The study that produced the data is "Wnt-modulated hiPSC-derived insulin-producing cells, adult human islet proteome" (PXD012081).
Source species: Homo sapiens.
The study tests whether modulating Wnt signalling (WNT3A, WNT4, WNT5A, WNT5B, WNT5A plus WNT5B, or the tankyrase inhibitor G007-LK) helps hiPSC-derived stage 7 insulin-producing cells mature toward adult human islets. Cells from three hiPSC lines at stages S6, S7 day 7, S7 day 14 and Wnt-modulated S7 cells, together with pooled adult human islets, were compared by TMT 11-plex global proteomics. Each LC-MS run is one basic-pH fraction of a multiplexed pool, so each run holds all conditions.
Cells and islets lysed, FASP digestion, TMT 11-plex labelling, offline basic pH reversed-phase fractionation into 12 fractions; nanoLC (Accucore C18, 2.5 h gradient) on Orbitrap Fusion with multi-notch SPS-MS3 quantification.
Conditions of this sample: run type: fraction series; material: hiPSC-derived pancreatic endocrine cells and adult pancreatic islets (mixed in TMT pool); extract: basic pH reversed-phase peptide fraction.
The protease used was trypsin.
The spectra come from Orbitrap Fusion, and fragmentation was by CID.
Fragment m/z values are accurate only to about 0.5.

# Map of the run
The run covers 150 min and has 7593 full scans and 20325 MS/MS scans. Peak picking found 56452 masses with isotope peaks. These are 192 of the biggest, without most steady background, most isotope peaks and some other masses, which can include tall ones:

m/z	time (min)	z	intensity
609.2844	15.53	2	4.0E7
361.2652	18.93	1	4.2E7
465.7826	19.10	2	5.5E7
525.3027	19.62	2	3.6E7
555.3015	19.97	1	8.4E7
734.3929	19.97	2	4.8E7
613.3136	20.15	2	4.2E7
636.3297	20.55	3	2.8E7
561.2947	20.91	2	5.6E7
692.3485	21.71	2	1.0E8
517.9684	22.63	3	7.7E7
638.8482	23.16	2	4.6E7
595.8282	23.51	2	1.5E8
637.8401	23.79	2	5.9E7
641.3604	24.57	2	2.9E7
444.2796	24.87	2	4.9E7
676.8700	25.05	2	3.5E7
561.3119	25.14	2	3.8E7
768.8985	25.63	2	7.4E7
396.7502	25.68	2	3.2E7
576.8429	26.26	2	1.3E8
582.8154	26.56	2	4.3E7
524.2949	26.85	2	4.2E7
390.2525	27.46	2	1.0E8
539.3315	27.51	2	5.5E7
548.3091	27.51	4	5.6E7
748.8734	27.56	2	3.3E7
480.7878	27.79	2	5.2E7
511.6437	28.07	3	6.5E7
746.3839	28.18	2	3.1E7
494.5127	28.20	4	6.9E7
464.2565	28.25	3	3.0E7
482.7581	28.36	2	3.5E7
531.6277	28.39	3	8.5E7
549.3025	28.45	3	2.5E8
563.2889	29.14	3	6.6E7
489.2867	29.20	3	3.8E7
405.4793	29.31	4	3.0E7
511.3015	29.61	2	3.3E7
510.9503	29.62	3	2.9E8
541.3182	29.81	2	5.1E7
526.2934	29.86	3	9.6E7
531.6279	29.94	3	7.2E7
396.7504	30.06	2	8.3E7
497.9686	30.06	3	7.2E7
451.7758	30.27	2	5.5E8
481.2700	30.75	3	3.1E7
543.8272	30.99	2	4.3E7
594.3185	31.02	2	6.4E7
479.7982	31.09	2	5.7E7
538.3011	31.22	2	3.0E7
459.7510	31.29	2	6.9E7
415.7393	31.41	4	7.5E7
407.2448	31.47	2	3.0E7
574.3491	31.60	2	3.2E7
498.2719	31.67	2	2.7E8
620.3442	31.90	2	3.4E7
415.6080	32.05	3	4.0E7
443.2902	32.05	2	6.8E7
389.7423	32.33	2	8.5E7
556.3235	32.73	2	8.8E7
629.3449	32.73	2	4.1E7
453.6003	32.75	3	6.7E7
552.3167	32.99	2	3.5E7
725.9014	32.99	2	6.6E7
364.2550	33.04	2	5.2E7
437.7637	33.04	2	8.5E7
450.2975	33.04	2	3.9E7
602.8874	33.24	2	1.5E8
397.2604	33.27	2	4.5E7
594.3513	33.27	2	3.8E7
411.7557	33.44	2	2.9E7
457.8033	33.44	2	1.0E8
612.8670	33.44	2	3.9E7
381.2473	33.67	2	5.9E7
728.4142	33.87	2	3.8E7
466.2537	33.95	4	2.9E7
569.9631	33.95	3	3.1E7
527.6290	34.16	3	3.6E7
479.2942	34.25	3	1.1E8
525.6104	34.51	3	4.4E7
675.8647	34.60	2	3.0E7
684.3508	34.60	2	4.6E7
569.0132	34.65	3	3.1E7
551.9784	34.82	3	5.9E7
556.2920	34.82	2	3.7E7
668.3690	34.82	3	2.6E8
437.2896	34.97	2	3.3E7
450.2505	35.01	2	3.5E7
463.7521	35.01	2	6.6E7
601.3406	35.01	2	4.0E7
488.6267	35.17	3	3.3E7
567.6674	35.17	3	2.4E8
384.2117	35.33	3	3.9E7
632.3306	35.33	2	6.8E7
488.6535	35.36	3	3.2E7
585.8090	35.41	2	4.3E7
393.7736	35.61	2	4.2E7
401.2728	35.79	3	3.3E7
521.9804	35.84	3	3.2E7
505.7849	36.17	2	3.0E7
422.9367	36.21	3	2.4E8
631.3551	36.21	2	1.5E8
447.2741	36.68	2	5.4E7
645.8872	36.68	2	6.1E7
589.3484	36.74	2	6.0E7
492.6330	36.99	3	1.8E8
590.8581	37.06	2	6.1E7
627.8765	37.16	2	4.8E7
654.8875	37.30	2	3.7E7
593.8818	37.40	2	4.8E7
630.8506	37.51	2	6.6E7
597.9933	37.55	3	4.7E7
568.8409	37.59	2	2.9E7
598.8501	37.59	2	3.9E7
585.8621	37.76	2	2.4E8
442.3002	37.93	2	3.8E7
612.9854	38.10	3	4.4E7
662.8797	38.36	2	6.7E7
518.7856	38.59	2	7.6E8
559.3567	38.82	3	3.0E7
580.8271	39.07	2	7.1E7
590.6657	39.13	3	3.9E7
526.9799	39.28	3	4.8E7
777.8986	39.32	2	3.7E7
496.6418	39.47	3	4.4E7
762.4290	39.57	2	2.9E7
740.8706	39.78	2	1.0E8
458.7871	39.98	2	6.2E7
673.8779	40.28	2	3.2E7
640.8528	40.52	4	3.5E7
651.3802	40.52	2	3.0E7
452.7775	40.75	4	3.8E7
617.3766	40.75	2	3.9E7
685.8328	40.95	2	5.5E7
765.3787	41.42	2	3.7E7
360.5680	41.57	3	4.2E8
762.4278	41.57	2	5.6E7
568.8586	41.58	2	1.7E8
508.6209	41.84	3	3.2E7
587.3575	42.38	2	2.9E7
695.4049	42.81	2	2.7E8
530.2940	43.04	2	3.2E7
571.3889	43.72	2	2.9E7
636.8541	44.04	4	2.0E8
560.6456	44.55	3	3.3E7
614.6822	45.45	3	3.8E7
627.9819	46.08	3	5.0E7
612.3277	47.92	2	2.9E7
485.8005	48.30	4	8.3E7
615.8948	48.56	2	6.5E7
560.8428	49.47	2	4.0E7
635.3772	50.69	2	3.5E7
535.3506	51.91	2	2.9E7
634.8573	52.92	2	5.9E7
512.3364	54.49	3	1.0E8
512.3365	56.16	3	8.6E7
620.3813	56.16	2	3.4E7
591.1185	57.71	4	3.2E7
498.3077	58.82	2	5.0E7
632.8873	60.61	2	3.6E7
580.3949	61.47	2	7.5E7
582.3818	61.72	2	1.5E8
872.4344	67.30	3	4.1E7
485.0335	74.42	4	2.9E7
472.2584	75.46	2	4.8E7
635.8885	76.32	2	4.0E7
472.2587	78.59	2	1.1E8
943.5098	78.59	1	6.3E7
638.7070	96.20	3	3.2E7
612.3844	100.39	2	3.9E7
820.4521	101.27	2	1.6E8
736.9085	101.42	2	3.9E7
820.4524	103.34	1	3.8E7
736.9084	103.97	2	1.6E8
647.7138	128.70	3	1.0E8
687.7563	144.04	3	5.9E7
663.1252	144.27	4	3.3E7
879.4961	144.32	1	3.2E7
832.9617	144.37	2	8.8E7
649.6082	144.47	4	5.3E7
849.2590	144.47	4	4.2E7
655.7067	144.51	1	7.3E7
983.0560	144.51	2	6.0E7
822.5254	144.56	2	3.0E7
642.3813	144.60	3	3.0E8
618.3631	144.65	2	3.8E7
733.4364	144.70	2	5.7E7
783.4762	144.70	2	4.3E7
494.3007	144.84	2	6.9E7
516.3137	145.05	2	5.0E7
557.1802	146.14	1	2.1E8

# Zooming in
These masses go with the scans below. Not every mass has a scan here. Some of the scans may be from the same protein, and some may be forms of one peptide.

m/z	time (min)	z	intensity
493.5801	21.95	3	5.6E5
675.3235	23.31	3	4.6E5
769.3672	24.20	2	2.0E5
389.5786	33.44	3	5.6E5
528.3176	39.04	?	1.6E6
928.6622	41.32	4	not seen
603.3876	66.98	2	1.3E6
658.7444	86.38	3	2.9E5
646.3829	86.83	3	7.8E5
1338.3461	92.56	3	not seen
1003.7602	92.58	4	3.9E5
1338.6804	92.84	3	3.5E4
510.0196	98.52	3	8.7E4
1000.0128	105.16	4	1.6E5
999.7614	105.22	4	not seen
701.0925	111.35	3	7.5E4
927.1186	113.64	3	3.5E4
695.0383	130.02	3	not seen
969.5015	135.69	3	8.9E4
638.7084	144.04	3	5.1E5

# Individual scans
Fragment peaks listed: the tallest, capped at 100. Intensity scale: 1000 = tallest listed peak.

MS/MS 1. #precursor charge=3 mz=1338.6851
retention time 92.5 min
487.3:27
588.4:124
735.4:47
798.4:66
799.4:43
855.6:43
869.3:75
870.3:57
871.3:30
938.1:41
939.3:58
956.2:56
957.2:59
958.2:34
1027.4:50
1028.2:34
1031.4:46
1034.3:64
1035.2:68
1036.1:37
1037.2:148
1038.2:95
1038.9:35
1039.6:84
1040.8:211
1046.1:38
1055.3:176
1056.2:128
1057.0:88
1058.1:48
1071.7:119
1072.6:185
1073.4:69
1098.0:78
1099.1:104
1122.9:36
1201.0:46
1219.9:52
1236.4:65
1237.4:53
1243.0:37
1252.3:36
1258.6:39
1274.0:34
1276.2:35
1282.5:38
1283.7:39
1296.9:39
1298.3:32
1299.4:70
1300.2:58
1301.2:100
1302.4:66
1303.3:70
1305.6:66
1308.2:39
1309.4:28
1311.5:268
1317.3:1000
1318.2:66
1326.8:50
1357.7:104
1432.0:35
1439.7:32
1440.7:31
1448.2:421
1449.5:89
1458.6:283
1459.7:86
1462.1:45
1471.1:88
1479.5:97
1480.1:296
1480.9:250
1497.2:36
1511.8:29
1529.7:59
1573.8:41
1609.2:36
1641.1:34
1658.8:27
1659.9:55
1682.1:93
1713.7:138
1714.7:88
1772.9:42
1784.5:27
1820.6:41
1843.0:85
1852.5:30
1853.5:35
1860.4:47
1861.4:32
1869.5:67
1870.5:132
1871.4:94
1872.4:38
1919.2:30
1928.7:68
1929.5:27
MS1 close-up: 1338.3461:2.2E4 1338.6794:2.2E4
Assigned peaks: y4 = 735.4; y11 = 1772.9; y20^2 = 1308.2; y24^2 = 1479.5; b4 = 588.4; b6 +PI = 798.4; b12 = 1296.9; b14 +TN = 1511.8; b6 13C = 799.4
Rank 1: (tmt)-TVGTPIASVPGSTNTGTVPGSEK(tmt)DSDSM(ox)ETEEK(tmt) isolated at M+2
Probability correct: 0.98
Source protein: 26S proteasome non-ATPase regulatory subunit 1 (PSMD1, Q99460)

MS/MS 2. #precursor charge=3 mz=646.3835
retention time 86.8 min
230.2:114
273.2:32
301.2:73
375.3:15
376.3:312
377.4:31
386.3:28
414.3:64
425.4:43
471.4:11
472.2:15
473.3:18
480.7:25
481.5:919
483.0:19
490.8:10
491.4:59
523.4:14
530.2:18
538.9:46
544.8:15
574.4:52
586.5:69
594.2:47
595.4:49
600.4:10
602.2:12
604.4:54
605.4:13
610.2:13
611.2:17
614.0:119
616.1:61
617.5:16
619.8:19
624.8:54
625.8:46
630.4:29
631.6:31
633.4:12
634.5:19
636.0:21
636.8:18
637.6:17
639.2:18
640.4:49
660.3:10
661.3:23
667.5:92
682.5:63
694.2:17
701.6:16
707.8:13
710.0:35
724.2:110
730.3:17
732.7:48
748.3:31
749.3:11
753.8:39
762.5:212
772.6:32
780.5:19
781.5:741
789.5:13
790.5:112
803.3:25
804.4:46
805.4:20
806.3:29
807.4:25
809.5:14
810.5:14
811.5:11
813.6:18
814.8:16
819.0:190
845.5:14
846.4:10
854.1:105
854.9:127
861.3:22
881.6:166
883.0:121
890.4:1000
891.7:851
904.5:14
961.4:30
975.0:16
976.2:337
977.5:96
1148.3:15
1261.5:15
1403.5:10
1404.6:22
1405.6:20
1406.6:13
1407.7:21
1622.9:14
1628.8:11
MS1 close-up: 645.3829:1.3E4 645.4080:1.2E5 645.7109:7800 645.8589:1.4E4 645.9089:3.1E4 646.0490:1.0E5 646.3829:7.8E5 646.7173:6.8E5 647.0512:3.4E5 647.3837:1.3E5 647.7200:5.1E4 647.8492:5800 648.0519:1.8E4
Assigned peaks: y1 +K(tmt) = 376.3; y2 +D = 491.4; y3 +L = 604.4; y4^2 +K(tmt) = 481.5; y5^2 +D = 538.9; y6^2 +I = 595.4; y8^2 +SS = 682.5; y9^2 +C(cam) = 762.5; y10^2 +I = 819.0; b1 +(tmt)-A = 301.2; b2 +I = 414.3; b3 +C(cam) = 574.4; b4 +S = 661.3; b5 +S = 748.3; b8^2 +IDK(tmt) = 667.5; b9^2 +L = 724.2; b10^2 +D = 781.5; b10-18^2 = 772.6; a1 = 273.2; a2 = 386.3; p-18^3 = 640.4; y1 13C = 377.4; y3 13C = 605.4; b5 13C = 749.3
Rank 1: (tmt)-AIC(cam)SSIDK(tmt)LDK(tmt)
Probability correct: 0.99
Source protein: Histidine--tRNA ligase, mitochondrial (HARS2, P49590)

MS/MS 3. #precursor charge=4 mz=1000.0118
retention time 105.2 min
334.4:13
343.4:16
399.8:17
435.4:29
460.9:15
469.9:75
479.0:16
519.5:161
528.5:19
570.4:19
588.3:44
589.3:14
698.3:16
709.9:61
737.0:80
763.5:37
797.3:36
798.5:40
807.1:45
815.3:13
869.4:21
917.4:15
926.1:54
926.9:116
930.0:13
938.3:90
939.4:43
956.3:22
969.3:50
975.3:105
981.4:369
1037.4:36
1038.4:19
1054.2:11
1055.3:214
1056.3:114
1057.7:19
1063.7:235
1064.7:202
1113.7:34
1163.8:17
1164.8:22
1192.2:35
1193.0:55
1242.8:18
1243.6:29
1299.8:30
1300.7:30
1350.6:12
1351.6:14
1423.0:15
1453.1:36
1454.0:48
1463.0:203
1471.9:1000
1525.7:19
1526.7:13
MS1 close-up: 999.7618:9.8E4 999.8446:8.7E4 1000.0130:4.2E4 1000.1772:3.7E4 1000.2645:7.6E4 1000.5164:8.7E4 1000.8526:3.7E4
Assigned peaks: y16^2 = 1113.7; y18^2 +GT = 1193.0; y19^2 +T = 1243.6; y24^3 = 981.4; b4 = 588.3; b6 +PI = 798.5; b7 +A = 869.4; y16-18^3 = 737.0; b8-18 = 938.3; b18-18^2 or b18-17^2 = 926.9; b19-18^2 or y24-18^3 = 975.3; b4 13C = 589.3; b8-18 13C = 939.4
Rank 1: (tmt)-TVGTPIASVPGSTNTGTVPGSEK(tmt)DSDSMETEEK(tmt) isolated at M+1
Probability correct: 0.60
Other possibilities: (tmt)-TVGTPIASVPGSTN(deam)TGTVPGSEK(tmt)DSDSMETEEK(tmt) (prob. 0.10)
Source protein: 26S proteasome non-ATPase regulatory subunit 1 (PSMD1, Q99460), if the peptide is right

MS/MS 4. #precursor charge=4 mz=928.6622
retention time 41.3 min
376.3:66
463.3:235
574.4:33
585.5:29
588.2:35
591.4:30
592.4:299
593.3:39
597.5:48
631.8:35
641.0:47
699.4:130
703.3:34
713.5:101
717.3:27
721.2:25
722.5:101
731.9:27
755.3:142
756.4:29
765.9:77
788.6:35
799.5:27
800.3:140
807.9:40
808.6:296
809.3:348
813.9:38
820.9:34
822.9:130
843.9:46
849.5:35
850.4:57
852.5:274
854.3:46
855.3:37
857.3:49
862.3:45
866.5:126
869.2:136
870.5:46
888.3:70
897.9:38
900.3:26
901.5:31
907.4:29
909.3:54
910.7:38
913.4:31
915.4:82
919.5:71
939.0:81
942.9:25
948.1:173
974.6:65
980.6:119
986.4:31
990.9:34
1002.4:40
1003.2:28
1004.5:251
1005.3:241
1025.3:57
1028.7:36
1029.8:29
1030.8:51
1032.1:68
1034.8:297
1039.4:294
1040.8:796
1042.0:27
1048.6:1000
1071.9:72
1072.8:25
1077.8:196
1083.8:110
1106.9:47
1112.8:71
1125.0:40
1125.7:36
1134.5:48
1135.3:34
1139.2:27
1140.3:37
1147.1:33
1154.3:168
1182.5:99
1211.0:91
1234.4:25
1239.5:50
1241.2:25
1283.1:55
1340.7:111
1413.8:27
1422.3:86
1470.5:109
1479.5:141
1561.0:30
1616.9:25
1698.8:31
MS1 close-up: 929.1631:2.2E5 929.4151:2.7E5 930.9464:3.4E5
Assigned peaks: y1 +K(tmt) = 376.3; y2 +S = 463.3; y3 +E = 592.4; y4 +Y = 755.3; y14^2 = 809.3; y15^2 +S = 852.5; y17^2 +YN = 990.9; y18^2 +S = 1034.8; b11^2 = 722.5; b13^2 +SN = 822.9; b14^2 +S = 866.5; b15^2 +Y = 948.1; b17^2 +NS = 1048.6; b19^2 +PG = 1125.7; b20^2 +G = 1154.3; b21^2 +G = 1182.5; b22^2 +G = 1211.0; b23^2 +G = 1239.5; b24^2 +S = 1283.1; b25^2 +D = 1340.7; b26^2 +Y = 1422.3; b27^2 +N = 1479.5; b15-18^2 = 939.0; b17-18^2 = 1039.4; a7 = 915.4; y5 or b6-17 = 869.2; b27-17^2 or b27-18^2 = 1470.5; y3 13C = 593.3; y4 13C = 756.4
Rank 1: (tmt)-GYNHGQGSYSYSNSYNSPGGGGGSDYNYESK(tmt)
Probability correct: 0.99
Source protein: Interleukin enhancer-binding factor 3 (ILF3, Q12906)

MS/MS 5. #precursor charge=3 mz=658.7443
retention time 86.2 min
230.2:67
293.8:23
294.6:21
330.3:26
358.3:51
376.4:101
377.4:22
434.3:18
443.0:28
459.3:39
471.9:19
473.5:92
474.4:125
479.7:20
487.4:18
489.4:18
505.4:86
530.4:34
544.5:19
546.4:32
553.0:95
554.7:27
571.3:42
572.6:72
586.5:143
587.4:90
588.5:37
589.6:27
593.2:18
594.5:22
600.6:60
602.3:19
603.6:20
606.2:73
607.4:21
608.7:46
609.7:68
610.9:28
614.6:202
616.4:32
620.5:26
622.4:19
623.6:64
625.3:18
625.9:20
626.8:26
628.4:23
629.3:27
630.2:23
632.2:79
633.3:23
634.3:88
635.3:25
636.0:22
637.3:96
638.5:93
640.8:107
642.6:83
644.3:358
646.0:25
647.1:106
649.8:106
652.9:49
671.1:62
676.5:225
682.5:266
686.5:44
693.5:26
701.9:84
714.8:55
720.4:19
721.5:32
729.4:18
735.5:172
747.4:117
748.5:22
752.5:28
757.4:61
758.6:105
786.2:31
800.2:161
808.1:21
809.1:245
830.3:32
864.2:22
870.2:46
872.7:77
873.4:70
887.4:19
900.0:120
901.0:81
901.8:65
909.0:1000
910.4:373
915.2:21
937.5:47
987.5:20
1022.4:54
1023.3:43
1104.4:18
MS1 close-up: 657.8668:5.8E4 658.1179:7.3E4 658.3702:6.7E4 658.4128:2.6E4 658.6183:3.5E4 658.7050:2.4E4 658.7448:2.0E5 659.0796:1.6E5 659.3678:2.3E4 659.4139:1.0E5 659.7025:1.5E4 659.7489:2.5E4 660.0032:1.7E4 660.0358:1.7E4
Assigned peaks: y1 +K(tmt) = 376.4; y2 +E = 505.4; y3 +E = 634.3; y4 +L = 747.4; y5^2 +K(tmt) = 553.0; y8^2 +NAI = 701.9; y9^2 +L = 758.6; y10^2 +T = 809.1; b2 +(tmt)-QT = 459.3; b4 +LN = 686.5; b5 +A = 757.4; b7^2 +IK(tmt) = 614.6; b8^2 +L = 671.1; b9^2 +E = 735.5; y3-18 = 616.4; a1 = 330.3; b10^2 or y10-18^2 = 800.2; y1 13C = 377.4; y3 13C = 635.3; y4 13C = 748.5
Rank 1: (tmt)-QTLNAIK(tmt)LEEK(tmt)
Probability correct: 0.99
Source protein: Eukaryotic translation initiation factor 5B (EIF5B, O60841)

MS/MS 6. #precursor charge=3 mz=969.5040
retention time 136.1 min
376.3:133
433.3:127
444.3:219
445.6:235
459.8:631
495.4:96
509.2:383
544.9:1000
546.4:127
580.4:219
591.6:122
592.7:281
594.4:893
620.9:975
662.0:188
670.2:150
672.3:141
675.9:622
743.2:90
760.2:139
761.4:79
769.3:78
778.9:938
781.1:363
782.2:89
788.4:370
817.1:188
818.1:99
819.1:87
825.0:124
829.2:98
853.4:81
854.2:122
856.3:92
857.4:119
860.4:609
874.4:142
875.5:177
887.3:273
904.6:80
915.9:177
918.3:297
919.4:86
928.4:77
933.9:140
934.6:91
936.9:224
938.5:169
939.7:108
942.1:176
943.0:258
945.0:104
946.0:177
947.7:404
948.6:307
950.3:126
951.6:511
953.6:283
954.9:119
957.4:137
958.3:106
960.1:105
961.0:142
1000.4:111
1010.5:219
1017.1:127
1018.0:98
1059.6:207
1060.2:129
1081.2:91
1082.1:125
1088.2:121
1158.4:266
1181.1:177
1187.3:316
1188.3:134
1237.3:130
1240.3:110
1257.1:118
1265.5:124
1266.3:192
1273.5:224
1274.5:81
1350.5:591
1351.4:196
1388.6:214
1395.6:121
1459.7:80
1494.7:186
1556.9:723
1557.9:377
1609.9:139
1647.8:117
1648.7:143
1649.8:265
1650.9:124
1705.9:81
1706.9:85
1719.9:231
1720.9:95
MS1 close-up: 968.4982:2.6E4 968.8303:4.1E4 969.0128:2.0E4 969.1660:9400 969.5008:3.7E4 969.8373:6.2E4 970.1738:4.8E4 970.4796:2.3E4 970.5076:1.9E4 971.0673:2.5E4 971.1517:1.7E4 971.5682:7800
Assigned peaks: y2 +GK(tmt) = 433.3; y3 +L = 546.4; y5 +NQ = 788.4; y6 +V = 887.3; y6^2 = 444.3; y7 +L = 1000.4; y9 +SA = 1158.4; y10 +D = 1273.5; y11 +N(deam) = 1388.6; y12 +A = 1459.7; y13 +P = 1556.9; y13^2 = 778.9; y14 +Y = 1719.9; y14^2 = 860.4; b5 = 781.1; b6^2 +H = 459.8; b7^2 +V = 509.2; b8 +A = 1088.2; b8^2 = 544.9; b9 +V = 1187.3; b9^2 = 594.4; b10 +Y = 1350.5; b10^2 = 675.9; b13^2 +PAN(deam) = 817.1; b17^2 = 1010.5; b20^2 +VNQ = 1181.1; b22^2 +LG = 1266.3; b6 or b15^2 = 918.3; b18^2 or a8 = 1060.2; b5 13C = 782.2; b9 13C = 1188.3; y10 13C = 1274.5; b10 13C = 1351.4; y13 13C = 1557.9; y14 13C = 1720.9
Rank 1: (tmt)-YESGDHVAVYPAN(deam)DSALVNQLGK(tmt)
Probability correct: 0.85
Source protein: NADPH--cytochrome P450 reductase (POR, P16435)

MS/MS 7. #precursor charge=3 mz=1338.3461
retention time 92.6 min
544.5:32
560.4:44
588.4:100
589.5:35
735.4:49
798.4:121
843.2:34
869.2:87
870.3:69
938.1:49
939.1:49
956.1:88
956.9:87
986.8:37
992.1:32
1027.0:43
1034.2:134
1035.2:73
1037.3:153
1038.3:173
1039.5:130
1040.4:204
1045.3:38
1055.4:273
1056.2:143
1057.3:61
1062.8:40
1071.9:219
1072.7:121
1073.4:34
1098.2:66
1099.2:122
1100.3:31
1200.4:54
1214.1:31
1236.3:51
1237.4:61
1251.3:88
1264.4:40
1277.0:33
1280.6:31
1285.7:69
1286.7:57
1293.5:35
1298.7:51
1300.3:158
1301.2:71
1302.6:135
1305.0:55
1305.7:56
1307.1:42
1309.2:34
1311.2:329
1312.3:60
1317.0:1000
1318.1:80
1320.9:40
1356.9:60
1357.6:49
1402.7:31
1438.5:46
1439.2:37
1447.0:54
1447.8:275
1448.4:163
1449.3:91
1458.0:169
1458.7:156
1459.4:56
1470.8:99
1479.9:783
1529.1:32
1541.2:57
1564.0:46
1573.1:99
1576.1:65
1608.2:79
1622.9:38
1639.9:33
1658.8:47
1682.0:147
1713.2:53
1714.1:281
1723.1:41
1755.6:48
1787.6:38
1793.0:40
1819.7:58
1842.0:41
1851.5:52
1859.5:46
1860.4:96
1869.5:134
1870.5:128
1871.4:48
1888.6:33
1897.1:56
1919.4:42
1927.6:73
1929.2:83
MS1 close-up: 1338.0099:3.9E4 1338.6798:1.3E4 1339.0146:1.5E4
Assigned peaks: y4 = 735.4; y9 = 1300.3; y15^2 = 1071.9; y18^2 +GTV = 1200.4; y19^2 +T = 1251.3; y22^2 +STN(deam) = 1402.7; y24^2 +PG = 1479.9; y25^2 +V = 1529.1; y26^2 +S = 1573.1; y27^2 +A = 1608.2; y29^2 +PI = 1713.2; y32^2 +VGT = 1842.0; b4 = 588.4; b6 +PI = 798.4; b7 +A = 869.2; b9 +SV = 1055.4; b26^2 = 1458.0; b29^2 +SM(ox)E = 1639.9; b4 13C = 589.5; b9 13C = 1056.2; y9 13C = 1301.2
Rank 1: (tmt)-TVGTPIASVPGSTN(deam)TGTVPGSEK(tmt)DSDSM(ox)ETEEK(tmt)
Probability correct: 0.75
Source protein: 26S proteasome non-ATPase regulatory subunit 1 (PSMD1, Q99460), if the peptide is right

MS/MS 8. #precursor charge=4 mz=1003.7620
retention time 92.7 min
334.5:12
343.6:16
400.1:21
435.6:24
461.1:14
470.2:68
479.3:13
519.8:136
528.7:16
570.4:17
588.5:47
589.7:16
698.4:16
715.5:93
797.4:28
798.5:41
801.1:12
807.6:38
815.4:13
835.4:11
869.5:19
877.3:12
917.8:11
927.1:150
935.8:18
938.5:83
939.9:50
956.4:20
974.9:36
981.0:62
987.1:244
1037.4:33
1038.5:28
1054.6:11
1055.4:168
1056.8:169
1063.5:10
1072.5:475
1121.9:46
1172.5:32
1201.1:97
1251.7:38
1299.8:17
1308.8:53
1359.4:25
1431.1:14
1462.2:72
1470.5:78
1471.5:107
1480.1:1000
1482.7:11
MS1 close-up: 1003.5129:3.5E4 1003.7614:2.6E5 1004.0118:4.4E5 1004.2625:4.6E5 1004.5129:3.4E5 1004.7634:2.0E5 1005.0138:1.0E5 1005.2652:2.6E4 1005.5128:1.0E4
Assigned peaks: y16^2 = 1121.9; y17^2 +T = 1172.5; y27^3 = 1072.5; b4 = 588.5; b6 +PI = 798.5; b9 +ASV = 1055.4; b8-18 = 938.5
Rank 1: (tmt)-TVGTPIASVPGSTNTGTVPGSEK(tmt)DSDSM(ox)ETEEK(tmt)
Probability correct: 0.90
Source protein: 26S proteasome non-ATPase regulatory subunit 1 (PSMD1, Q99460)

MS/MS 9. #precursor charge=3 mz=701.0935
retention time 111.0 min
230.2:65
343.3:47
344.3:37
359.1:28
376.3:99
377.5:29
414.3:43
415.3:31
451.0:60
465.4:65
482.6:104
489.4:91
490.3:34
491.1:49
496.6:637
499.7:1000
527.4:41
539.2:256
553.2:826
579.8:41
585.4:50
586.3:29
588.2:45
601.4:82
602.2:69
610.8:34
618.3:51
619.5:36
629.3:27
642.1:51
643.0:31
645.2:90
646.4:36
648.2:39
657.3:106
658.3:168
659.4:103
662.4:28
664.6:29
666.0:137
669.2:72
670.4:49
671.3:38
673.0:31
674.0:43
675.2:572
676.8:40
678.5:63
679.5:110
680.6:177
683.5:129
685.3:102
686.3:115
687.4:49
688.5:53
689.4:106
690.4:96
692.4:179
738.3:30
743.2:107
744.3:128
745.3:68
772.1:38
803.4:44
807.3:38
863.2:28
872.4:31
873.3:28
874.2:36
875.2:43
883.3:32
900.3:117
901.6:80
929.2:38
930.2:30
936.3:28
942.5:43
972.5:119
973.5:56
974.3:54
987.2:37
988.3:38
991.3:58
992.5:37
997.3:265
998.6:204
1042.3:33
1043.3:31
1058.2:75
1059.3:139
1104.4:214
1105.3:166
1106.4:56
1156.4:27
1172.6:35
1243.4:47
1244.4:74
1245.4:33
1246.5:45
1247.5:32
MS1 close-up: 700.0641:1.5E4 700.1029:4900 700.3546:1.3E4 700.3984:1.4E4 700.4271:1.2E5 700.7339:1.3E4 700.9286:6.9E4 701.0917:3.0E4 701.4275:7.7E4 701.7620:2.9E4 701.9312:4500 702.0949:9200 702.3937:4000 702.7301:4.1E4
Assigned peaks: y2 +LK(tmt) = 489.4; y3 +E = 618.3; y4 +A = 689.4; y5 +N = 803.4; y6 +P = 900.3; y7 +P = 997.3; y7^2 = 499.7; b4 = 991.3; b4^2 = 496.6; b5 +I = 1104.4; b5^2 = 553.2; b6^2 +P = 601.4; y2 13C = 490.3; b4 13C = 992.5; b5 13C = 1105.3
Rank 1: (tmt)-EK(tmt)FQIPPNAELK(tmt)
Probability correct: 0.99
Source protein: Peptidyl-prolyl cis-trans isomerase FKBP4 (FKBP4, Q02790)

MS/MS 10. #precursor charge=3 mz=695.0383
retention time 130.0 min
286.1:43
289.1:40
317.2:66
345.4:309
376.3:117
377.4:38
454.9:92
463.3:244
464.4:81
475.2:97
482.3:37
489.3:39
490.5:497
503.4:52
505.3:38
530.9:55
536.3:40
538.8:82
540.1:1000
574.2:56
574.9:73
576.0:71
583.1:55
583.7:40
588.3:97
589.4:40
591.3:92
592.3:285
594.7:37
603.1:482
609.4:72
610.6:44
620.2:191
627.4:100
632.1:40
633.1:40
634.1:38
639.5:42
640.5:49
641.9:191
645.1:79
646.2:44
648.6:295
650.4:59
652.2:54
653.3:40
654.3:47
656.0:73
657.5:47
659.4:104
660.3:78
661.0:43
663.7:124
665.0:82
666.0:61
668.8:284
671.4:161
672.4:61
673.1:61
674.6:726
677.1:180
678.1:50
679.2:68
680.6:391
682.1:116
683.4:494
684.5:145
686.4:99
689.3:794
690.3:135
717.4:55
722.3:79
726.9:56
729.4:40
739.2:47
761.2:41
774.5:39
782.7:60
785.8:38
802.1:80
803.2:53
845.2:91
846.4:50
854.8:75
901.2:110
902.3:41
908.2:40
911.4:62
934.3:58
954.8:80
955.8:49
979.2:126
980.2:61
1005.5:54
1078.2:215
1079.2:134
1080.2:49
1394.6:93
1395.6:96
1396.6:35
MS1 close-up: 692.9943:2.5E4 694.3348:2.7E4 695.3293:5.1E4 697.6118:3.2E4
Assigned peaks: y1 +K(tmt) = 376.3; y2 +S = 463.3; y3 +E = 592.3; y4^2 +P = 345.4; y7 +C(cam)GV = 1005.5; y7^2 = 503.4; y9^2 +AV = 588.3; b5 = 761.2; b6 +F = 908.2; b6^2 = 454.9; b7 +A = 979.2; b7^2 = 490.5; b8^2 +V = 540.1; b9^2 +C(cam) = 620.2; b10^2 +G = 648.6; b11 +V = 1394.6; y3-18 = 574.2; y4-18 = 671.4; y6 or b14-18^2 = 845.2; y1 13C = 377.4; y2 13C = 464.4; y4-18 13C = 672.4; b7 13C = 980.2; b11 13C = 1395.6
Rank 1: (tmt)-IVDGM(ox)FAVC(cam)GVPESK(tmt)
Probability correct: 0.99
Source protein: Histidine--tRNA ligase, mitochondrial (HARS2, P49590)

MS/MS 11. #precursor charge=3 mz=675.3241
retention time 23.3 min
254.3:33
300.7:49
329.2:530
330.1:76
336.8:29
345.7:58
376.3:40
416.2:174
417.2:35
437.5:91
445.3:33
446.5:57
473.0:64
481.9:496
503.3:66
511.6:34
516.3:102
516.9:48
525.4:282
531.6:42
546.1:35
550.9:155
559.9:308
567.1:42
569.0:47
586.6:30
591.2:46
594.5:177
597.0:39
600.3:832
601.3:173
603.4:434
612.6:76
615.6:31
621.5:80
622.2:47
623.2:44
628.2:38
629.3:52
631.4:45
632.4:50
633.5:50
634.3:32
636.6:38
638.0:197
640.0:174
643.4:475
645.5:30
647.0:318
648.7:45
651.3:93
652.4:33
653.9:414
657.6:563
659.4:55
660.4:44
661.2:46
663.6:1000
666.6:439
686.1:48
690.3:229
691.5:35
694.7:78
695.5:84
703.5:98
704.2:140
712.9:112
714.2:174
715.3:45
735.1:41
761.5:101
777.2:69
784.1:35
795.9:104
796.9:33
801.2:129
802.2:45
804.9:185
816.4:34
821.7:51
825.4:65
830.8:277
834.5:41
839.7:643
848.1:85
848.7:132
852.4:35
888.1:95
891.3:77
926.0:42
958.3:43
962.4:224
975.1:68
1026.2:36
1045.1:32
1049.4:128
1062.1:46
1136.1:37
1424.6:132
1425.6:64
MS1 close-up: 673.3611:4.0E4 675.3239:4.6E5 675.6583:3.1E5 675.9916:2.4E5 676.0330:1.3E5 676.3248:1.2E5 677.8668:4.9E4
Assigned peaks: y3 +PGR = 329.2; y4 +S = 416.2; y5 +S = 503.3; y6 +P = 600.3; y7 +N = 714.2; y12^2 = 567.1; b3 +(tmt)-MET = 591.2; b4 +V = 690.3; b7 +SNA = 962.4; b7^2 = 481.9; b8 +S = 1049.4; b8^2 = 525.4; b12 = 1424.6; b12^2 = 712.9; b13^2 +P = 761.5; b14^2 +S = 804.9; b15^2 +S = 848.7; b9-18^2 = 559.9; b10-18^2 = 603.4; b11-18^2 = 647.0; b14-18^2 = 795.9; b15-18^2 = 839.7; b16-18^2 = 888.1; y4 13C = 417.2; y6 13C = 601.3; b4 13C = 691.5; y7 13C = 715.3; b12 13C = 1425.6
Rank 1: (tmt)-METVSNASSSSNPSSPGR
Probability correct: 0.99
Source protein: Sister chromatid cohesion protein PDS5 homolog B (PDS5B, Q9NTI5)

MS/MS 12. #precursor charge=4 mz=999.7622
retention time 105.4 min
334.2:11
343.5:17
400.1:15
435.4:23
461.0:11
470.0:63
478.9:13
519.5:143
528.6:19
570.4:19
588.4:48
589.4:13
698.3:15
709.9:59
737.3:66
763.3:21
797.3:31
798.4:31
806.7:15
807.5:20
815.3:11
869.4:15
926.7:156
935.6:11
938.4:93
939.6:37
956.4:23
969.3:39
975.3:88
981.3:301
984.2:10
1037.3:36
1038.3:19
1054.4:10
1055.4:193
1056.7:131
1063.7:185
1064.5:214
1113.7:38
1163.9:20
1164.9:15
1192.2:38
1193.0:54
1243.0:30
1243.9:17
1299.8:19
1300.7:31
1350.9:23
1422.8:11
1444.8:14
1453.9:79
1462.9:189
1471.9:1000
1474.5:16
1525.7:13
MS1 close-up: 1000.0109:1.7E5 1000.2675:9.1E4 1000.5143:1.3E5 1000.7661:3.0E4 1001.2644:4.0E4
Compared with scan 8, the neutral mass is about 16.00 Da lighter. Shared peaks include scan 8's b4 and b9. Shifted by that mass, divided by the ion's charge: that scan's y16^2 to 1113.7.
Assigned peaks: y15^2 = 1063.7; y16^2 +V = 1113.7; y18^2 +GT = 1193.0; y19^2 +T = 1243.0; y21^2 +TN = 1350.9; y24^3 +PGS = 981.3; b4 = 588.4; b7^2 +PIA = 435.4; b8 +S = 956.4; b9 +V = 1055.4; b8-18 = 938.4; b18-18^2 = 926.7; y24-18^3 or b19-18^2 = 975.3; b4 13C = 589.4
Rank 1: (tmt)-TVGTPIASVPGSTNTGTVPGSEK(tmt)DSDSMETEEK(tmt)
Probability correct: 0.90
Source protein: 26S proteasome non-ATPase regulatory subunit 1 (PSMD1, Q99460)

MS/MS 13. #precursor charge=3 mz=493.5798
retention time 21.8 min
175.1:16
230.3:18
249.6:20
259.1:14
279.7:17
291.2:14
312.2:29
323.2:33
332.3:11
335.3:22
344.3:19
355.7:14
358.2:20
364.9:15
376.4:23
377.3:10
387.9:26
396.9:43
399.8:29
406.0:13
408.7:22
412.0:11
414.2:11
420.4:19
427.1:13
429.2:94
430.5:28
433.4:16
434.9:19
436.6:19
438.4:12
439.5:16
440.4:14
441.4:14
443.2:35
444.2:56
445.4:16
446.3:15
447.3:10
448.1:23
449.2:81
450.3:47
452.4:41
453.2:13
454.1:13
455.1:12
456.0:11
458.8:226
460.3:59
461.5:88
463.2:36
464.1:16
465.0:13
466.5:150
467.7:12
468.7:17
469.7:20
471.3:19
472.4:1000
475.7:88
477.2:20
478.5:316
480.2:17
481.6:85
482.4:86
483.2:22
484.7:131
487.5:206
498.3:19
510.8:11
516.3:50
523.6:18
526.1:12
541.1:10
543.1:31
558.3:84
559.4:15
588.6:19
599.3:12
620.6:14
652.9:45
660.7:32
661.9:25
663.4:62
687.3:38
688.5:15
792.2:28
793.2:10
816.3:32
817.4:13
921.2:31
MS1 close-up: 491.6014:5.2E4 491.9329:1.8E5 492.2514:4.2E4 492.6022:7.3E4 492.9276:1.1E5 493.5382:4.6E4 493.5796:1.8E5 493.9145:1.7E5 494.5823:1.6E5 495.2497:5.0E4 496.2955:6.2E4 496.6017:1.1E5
Assigned peaks: y2 +HR = 312.2; y4 +VF = 558.3; y5 +E = 687.3; y6 +E = 816.3; y6^2 = 408.7; y7^2 +M(ox) = 482.4; b2 +(tmt)-QA = 429.2; b3 +S = 516.3; b4 +M(ox) = 663.4; b5 +E = 792.2; b5^2 = 396.9; b6^2 +E = 461.5; b9^2 +VFH = 652.9; p-18^3 = 487.5; y4 13C = 559.4; b5 13C = 793.2; y6 13C = 817.4
Rank 1: (tmt)-QASM(ox)EEVFHR
Probability correct: 0.99
Source protein: Guanine nucleotide exchange factor DBS (MCF2L, O15068)

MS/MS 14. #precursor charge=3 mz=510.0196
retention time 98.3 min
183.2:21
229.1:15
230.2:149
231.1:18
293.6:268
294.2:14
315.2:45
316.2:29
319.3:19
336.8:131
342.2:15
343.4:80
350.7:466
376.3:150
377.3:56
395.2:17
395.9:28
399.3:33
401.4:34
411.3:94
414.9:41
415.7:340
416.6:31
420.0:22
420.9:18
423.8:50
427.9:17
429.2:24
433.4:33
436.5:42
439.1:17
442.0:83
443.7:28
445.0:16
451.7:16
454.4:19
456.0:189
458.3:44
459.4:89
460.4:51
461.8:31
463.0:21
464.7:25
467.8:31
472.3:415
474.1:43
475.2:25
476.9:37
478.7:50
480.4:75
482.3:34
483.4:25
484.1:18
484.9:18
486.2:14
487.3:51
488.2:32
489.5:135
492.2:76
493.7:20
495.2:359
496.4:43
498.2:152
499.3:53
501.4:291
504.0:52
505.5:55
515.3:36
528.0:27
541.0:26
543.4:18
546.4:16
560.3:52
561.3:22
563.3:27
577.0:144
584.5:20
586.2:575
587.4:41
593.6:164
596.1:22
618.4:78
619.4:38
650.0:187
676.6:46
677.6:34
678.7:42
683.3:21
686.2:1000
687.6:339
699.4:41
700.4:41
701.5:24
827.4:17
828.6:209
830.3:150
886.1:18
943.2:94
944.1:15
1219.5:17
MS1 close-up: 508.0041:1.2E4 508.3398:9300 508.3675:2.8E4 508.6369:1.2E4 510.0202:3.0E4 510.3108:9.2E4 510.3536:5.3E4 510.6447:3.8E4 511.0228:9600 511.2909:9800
Assigned peaks: y1 +K(tmt) = 376.3; y2 +E = 505.5; y3 +L = 618.4; y5 +PL = 828.6; y5^2 = 414.9; y6^2 +K(tmt) = 593.6; b1 +(tmt)-L = 343.4; b2^2 +K(tmt) = 350.7; b4^2 +PL = 456.0; b6^2 +LE = 577.0; y2-18 = 487.3; a1 = 315.2; y3 13C = 619.4
Rank 1: (tmt)-LK(tmt)PLLEK(tmt)
Probability correct: 0.75

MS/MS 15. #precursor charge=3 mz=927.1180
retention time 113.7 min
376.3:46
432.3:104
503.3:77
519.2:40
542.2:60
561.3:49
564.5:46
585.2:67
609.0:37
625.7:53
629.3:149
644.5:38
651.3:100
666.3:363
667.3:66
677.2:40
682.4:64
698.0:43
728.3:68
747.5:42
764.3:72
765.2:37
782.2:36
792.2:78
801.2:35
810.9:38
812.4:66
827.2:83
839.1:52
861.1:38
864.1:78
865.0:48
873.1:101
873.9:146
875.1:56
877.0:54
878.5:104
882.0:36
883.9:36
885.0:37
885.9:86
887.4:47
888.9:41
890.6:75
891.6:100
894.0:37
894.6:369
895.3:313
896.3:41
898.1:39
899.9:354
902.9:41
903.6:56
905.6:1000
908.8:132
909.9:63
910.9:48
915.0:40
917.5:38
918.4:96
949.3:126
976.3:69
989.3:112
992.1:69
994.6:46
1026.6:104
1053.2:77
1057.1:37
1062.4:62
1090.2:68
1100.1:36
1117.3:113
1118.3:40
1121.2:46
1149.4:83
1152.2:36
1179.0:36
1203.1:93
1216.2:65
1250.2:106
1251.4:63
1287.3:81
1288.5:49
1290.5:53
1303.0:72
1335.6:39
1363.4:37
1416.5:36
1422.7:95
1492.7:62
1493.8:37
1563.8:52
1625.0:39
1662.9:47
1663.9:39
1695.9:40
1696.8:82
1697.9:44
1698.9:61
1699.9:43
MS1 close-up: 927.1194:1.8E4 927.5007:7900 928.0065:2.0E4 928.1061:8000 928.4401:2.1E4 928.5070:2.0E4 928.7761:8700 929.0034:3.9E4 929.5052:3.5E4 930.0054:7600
Assigned peaks: y4 = 542.2; y5 +S = 629.3; y6 +V = 728.3; y8 +NM(ox) = 989.3; y9 +Q = 1117.3; y11 +AV = 1287.3; y12 +E = 1416.5; y15^2 +EEL = 894.6; b3 +(tmt)-SSV = 503.3; b4 +Y = 666.3; b10 = 1363.4; b11 +E = 1492.7; b12 +A = 1563.8; b13 +V = 1662.9; b16^2 +QNM(ox) = 1026.6; b21^2 = 1303.0; y16-18^2 = 949.3; y15-17^2 or y15-18^2 = 885.9; b4 13C = 667.3; y9 13C = 1118.3; b11 13C = 1493.8; b13 13C = 1663.9
Rank 1: (tmt)-SSVYPTQEELEAVQNM(ox)VSHTER
Probability correct: 0.99
Source protein: Interleukin enhancer-binding factor 3 (ILF3, Q12906)

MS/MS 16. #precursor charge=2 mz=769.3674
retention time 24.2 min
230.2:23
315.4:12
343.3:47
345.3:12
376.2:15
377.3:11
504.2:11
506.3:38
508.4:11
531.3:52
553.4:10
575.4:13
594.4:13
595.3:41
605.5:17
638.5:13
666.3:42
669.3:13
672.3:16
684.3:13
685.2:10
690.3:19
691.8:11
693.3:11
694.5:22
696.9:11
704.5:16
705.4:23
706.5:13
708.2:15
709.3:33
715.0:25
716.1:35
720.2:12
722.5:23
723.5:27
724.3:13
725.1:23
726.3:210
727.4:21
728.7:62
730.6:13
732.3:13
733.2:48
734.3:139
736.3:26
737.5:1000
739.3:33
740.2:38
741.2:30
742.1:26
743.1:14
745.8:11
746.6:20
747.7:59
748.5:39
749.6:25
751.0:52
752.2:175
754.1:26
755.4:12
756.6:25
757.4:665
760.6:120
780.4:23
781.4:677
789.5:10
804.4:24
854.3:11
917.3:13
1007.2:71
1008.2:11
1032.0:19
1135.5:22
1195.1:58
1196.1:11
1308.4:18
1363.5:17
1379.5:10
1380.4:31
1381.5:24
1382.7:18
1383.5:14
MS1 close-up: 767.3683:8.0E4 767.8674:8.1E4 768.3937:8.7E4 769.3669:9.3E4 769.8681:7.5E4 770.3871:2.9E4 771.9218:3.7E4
Assigned peaks: y4 = 531.3; y6 +PE = 757.4; b1 +(tmt)-I = 343.3; b2 +Y = 506.3; b3 +C(cam) = 666.3; b4 +D = 781.4; b7 +PEQ = 1135.5; p-18^2 = 760.6
Rank 1: (tmt)-IYC(cam)DPEQNNR
Probability correct: 0.99
Source protein: Collagen alpha-1(XXI) chain (COL21A1, Q96P44)

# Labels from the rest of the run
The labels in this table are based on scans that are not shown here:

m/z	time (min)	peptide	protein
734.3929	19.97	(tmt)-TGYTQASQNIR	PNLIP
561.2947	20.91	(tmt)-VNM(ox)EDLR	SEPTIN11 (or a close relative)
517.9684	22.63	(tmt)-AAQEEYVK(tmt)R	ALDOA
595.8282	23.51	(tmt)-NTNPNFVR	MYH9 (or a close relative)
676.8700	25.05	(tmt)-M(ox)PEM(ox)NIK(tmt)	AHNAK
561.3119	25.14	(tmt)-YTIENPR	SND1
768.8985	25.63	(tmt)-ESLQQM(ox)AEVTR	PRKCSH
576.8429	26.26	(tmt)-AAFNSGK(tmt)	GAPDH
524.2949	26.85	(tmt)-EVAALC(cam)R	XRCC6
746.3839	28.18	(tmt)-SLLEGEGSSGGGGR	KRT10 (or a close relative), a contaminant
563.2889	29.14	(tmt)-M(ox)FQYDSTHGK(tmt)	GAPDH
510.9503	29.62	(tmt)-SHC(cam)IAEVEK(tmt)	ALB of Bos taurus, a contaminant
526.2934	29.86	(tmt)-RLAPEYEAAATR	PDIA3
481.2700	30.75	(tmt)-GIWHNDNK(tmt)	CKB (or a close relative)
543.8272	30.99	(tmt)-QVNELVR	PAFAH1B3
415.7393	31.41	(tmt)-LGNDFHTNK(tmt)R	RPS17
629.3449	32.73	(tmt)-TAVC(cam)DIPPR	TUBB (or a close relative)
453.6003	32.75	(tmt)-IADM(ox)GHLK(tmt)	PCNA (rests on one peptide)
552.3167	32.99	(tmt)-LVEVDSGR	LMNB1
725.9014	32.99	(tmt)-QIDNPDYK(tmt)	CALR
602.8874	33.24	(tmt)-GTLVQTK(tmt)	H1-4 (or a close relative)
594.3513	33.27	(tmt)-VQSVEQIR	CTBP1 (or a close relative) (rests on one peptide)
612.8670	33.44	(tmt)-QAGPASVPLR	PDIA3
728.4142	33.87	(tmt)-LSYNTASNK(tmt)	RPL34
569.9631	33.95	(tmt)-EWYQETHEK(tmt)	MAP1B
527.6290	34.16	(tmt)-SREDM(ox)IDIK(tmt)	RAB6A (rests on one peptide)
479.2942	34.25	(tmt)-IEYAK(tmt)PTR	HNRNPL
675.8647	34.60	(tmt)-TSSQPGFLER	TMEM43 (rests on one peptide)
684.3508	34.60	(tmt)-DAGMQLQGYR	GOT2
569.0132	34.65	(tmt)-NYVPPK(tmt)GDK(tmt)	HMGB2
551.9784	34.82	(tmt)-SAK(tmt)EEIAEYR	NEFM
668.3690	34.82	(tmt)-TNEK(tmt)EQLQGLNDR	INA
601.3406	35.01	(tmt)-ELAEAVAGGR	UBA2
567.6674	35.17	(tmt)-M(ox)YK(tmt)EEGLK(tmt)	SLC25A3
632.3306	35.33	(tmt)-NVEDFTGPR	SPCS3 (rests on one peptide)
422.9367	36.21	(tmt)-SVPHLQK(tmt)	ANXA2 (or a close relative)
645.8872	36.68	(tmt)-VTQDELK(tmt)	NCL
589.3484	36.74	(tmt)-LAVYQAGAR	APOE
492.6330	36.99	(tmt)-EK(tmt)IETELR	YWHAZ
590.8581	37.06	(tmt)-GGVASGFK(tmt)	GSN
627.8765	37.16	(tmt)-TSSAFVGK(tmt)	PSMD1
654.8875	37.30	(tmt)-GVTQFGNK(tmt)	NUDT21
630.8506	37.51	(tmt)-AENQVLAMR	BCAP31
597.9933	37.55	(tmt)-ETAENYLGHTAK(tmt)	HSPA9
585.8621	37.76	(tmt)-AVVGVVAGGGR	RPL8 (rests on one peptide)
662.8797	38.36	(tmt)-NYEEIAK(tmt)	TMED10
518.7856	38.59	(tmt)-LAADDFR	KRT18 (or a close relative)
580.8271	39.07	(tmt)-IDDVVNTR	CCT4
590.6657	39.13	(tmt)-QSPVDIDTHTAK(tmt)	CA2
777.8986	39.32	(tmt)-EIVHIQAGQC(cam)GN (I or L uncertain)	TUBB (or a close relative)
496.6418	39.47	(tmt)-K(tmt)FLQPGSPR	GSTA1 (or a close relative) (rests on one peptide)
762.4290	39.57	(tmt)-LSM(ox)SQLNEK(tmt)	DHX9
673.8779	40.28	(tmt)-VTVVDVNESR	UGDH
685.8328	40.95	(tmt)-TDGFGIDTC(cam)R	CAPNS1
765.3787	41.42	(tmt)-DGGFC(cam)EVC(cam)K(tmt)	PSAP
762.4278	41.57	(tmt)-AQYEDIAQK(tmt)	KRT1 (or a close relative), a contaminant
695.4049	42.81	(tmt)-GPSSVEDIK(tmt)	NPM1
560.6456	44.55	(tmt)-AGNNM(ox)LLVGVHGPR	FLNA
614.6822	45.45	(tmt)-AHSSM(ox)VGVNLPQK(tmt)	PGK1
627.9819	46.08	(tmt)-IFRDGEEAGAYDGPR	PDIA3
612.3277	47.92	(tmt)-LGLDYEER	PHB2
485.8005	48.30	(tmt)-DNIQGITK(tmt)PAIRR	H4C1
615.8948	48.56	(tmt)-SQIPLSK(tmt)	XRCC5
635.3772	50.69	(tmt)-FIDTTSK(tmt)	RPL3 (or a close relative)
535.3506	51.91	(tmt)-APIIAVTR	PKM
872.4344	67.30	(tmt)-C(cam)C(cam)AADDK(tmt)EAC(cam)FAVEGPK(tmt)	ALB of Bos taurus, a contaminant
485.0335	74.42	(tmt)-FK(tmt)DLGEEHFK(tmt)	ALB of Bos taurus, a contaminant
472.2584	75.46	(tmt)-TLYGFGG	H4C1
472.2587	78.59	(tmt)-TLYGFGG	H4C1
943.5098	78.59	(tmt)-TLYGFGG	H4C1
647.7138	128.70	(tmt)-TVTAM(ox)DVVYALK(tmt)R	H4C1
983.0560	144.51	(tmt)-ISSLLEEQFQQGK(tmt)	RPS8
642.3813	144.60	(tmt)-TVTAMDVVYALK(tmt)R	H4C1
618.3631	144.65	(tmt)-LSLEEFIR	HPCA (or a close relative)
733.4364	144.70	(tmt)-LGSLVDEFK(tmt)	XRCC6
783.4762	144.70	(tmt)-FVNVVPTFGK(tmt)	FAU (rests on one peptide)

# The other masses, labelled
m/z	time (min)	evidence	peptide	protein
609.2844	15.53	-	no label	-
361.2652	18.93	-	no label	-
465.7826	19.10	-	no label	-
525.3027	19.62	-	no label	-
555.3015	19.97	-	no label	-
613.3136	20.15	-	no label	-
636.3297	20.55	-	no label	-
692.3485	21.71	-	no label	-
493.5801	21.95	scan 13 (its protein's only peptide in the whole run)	(tmt)-QASM(ox)EEVFHR	MCF2L (rests on one peptide)
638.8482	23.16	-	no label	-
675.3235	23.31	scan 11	(tmt)-METVSNASSSSNPSSPGR	PDS5B
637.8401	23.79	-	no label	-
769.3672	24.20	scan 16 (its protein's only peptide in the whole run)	(tmt)-IYC(cam)DPEQNNR	COL21A1 (rests on one peptide)
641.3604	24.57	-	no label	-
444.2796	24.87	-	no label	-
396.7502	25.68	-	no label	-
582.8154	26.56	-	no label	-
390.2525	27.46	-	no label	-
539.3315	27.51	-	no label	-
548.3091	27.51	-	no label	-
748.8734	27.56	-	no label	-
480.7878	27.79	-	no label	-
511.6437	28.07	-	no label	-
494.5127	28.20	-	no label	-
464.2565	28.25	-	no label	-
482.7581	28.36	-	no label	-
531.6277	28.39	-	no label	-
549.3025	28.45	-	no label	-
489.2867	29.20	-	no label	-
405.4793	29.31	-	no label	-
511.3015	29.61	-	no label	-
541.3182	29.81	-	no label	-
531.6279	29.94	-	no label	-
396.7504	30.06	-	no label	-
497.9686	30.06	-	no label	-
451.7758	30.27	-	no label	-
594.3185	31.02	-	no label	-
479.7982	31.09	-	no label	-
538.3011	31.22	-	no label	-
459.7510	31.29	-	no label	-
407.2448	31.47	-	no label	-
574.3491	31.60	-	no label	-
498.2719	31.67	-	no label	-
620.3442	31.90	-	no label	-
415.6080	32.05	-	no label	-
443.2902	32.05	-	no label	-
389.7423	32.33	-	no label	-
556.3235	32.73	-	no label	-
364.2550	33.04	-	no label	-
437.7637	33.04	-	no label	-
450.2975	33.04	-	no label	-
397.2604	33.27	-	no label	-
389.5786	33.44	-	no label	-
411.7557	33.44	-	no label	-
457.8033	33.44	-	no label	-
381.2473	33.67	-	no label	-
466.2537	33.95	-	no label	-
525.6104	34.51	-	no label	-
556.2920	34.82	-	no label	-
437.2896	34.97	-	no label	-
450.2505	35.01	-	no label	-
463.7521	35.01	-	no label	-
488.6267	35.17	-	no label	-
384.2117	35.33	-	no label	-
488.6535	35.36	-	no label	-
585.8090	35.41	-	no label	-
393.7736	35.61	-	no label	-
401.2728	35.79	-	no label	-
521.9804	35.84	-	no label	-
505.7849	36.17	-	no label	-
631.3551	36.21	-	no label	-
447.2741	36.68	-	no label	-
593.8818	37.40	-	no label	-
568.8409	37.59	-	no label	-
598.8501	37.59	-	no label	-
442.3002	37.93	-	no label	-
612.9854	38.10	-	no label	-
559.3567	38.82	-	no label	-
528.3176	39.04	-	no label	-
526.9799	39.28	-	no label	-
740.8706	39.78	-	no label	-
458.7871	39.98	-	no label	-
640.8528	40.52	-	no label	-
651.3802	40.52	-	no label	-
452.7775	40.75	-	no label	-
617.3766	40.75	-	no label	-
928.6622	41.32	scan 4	(tmt)-GYNHGQGSYSYSNSYNSPGGGGGSDYNYESK(tmt)	ILF3
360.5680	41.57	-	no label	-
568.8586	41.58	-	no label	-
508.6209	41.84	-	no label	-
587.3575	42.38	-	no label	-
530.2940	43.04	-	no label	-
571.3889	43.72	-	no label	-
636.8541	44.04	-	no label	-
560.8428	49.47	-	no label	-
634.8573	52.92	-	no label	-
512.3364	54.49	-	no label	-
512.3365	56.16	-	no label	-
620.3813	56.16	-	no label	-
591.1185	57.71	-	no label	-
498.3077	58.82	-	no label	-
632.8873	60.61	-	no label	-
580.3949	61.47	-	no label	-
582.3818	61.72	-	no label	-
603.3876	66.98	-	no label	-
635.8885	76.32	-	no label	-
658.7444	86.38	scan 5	(tmt)-QTLNAIK(tmt)LEEK(tmt)	EIF5B
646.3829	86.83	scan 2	(tmt)-AIC(cam)SSIDK(tmt)LDK(tmt)	HARS2
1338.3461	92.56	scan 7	(tmt)-TVGTPIASVPGSTN(deam)TGTVPGSEK(tmt)DSDSM(ox)ETEEK(tmt) (uncertain)	PSMD1, if the peptide is right
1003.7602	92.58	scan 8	(tmt)-TVGTPIASVPGSTNTGTVPGSEK(tmt)DSDSM(ox)ETEEK(tmt)	PSMD1
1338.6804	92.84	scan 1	(tmt)-TVGTPIASVPGSTNTGTVPGSEK(tmt)DSDSM(ox)ETEEK(tmt) isolated at M+2	PSMD1
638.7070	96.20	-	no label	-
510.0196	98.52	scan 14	(tmt)-LK(tmt)PLLEK(tmt) (uncertain)	-
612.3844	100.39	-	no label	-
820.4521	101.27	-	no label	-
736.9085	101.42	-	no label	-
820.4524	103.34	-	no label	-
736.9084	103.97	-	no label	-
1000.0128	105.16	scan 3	(tmt)-TVGTPIASVPGSTNTGTVPGSEK(tmt)DSDSMETEEK(tmt) isolated at M+1 (uncertain)	PSMD1, if the peptide is right
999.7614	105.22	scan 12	(tmt)-TVGTPIASVPGSTNTGTVPGSEK(tmt)DSDSMETEEK(tmt)	PSMD1
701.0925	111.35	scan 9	(tmt)-EK(tmt)FQIPPNAELK(tmt)	FKBP4
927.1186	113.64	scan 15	(tmt)-SSVYPTQEELEAVQNM(ox)VSHTER	ILF3
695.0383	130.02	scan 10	(tmt)-IVDGM(ox)FAVC(cam)GVPESK(tmt)	HARS2
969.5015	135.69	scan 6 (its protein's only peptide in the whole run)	(tmt)-YESGDHVAVYPAN(deam)DSALVNQLGK(tmt)	POR (rests on one peptide)
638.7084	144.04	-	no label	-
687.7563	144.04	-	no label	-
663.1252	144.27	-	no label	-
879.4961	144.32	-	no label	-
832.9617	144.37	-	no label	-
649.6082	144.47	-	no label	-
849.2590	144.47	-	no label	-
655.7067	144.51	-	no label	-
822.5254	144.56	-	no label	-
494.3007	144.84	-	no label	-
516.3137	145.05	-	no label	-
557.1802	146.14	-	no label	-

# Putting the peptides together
- Scans 2 and 10: 2 peptides of Histidine--tRNA ligase, mitochondrial (HARS2, P49590). These scans cover residues 217-231 and 234-244 of its 506 residues.
- Scans 4 and 15: 2 peptides of Interleukin enhancer-binding factor 3 (ILF3, Q12906). These scans cover residues 19-40 and 776-806 of its 894 residues.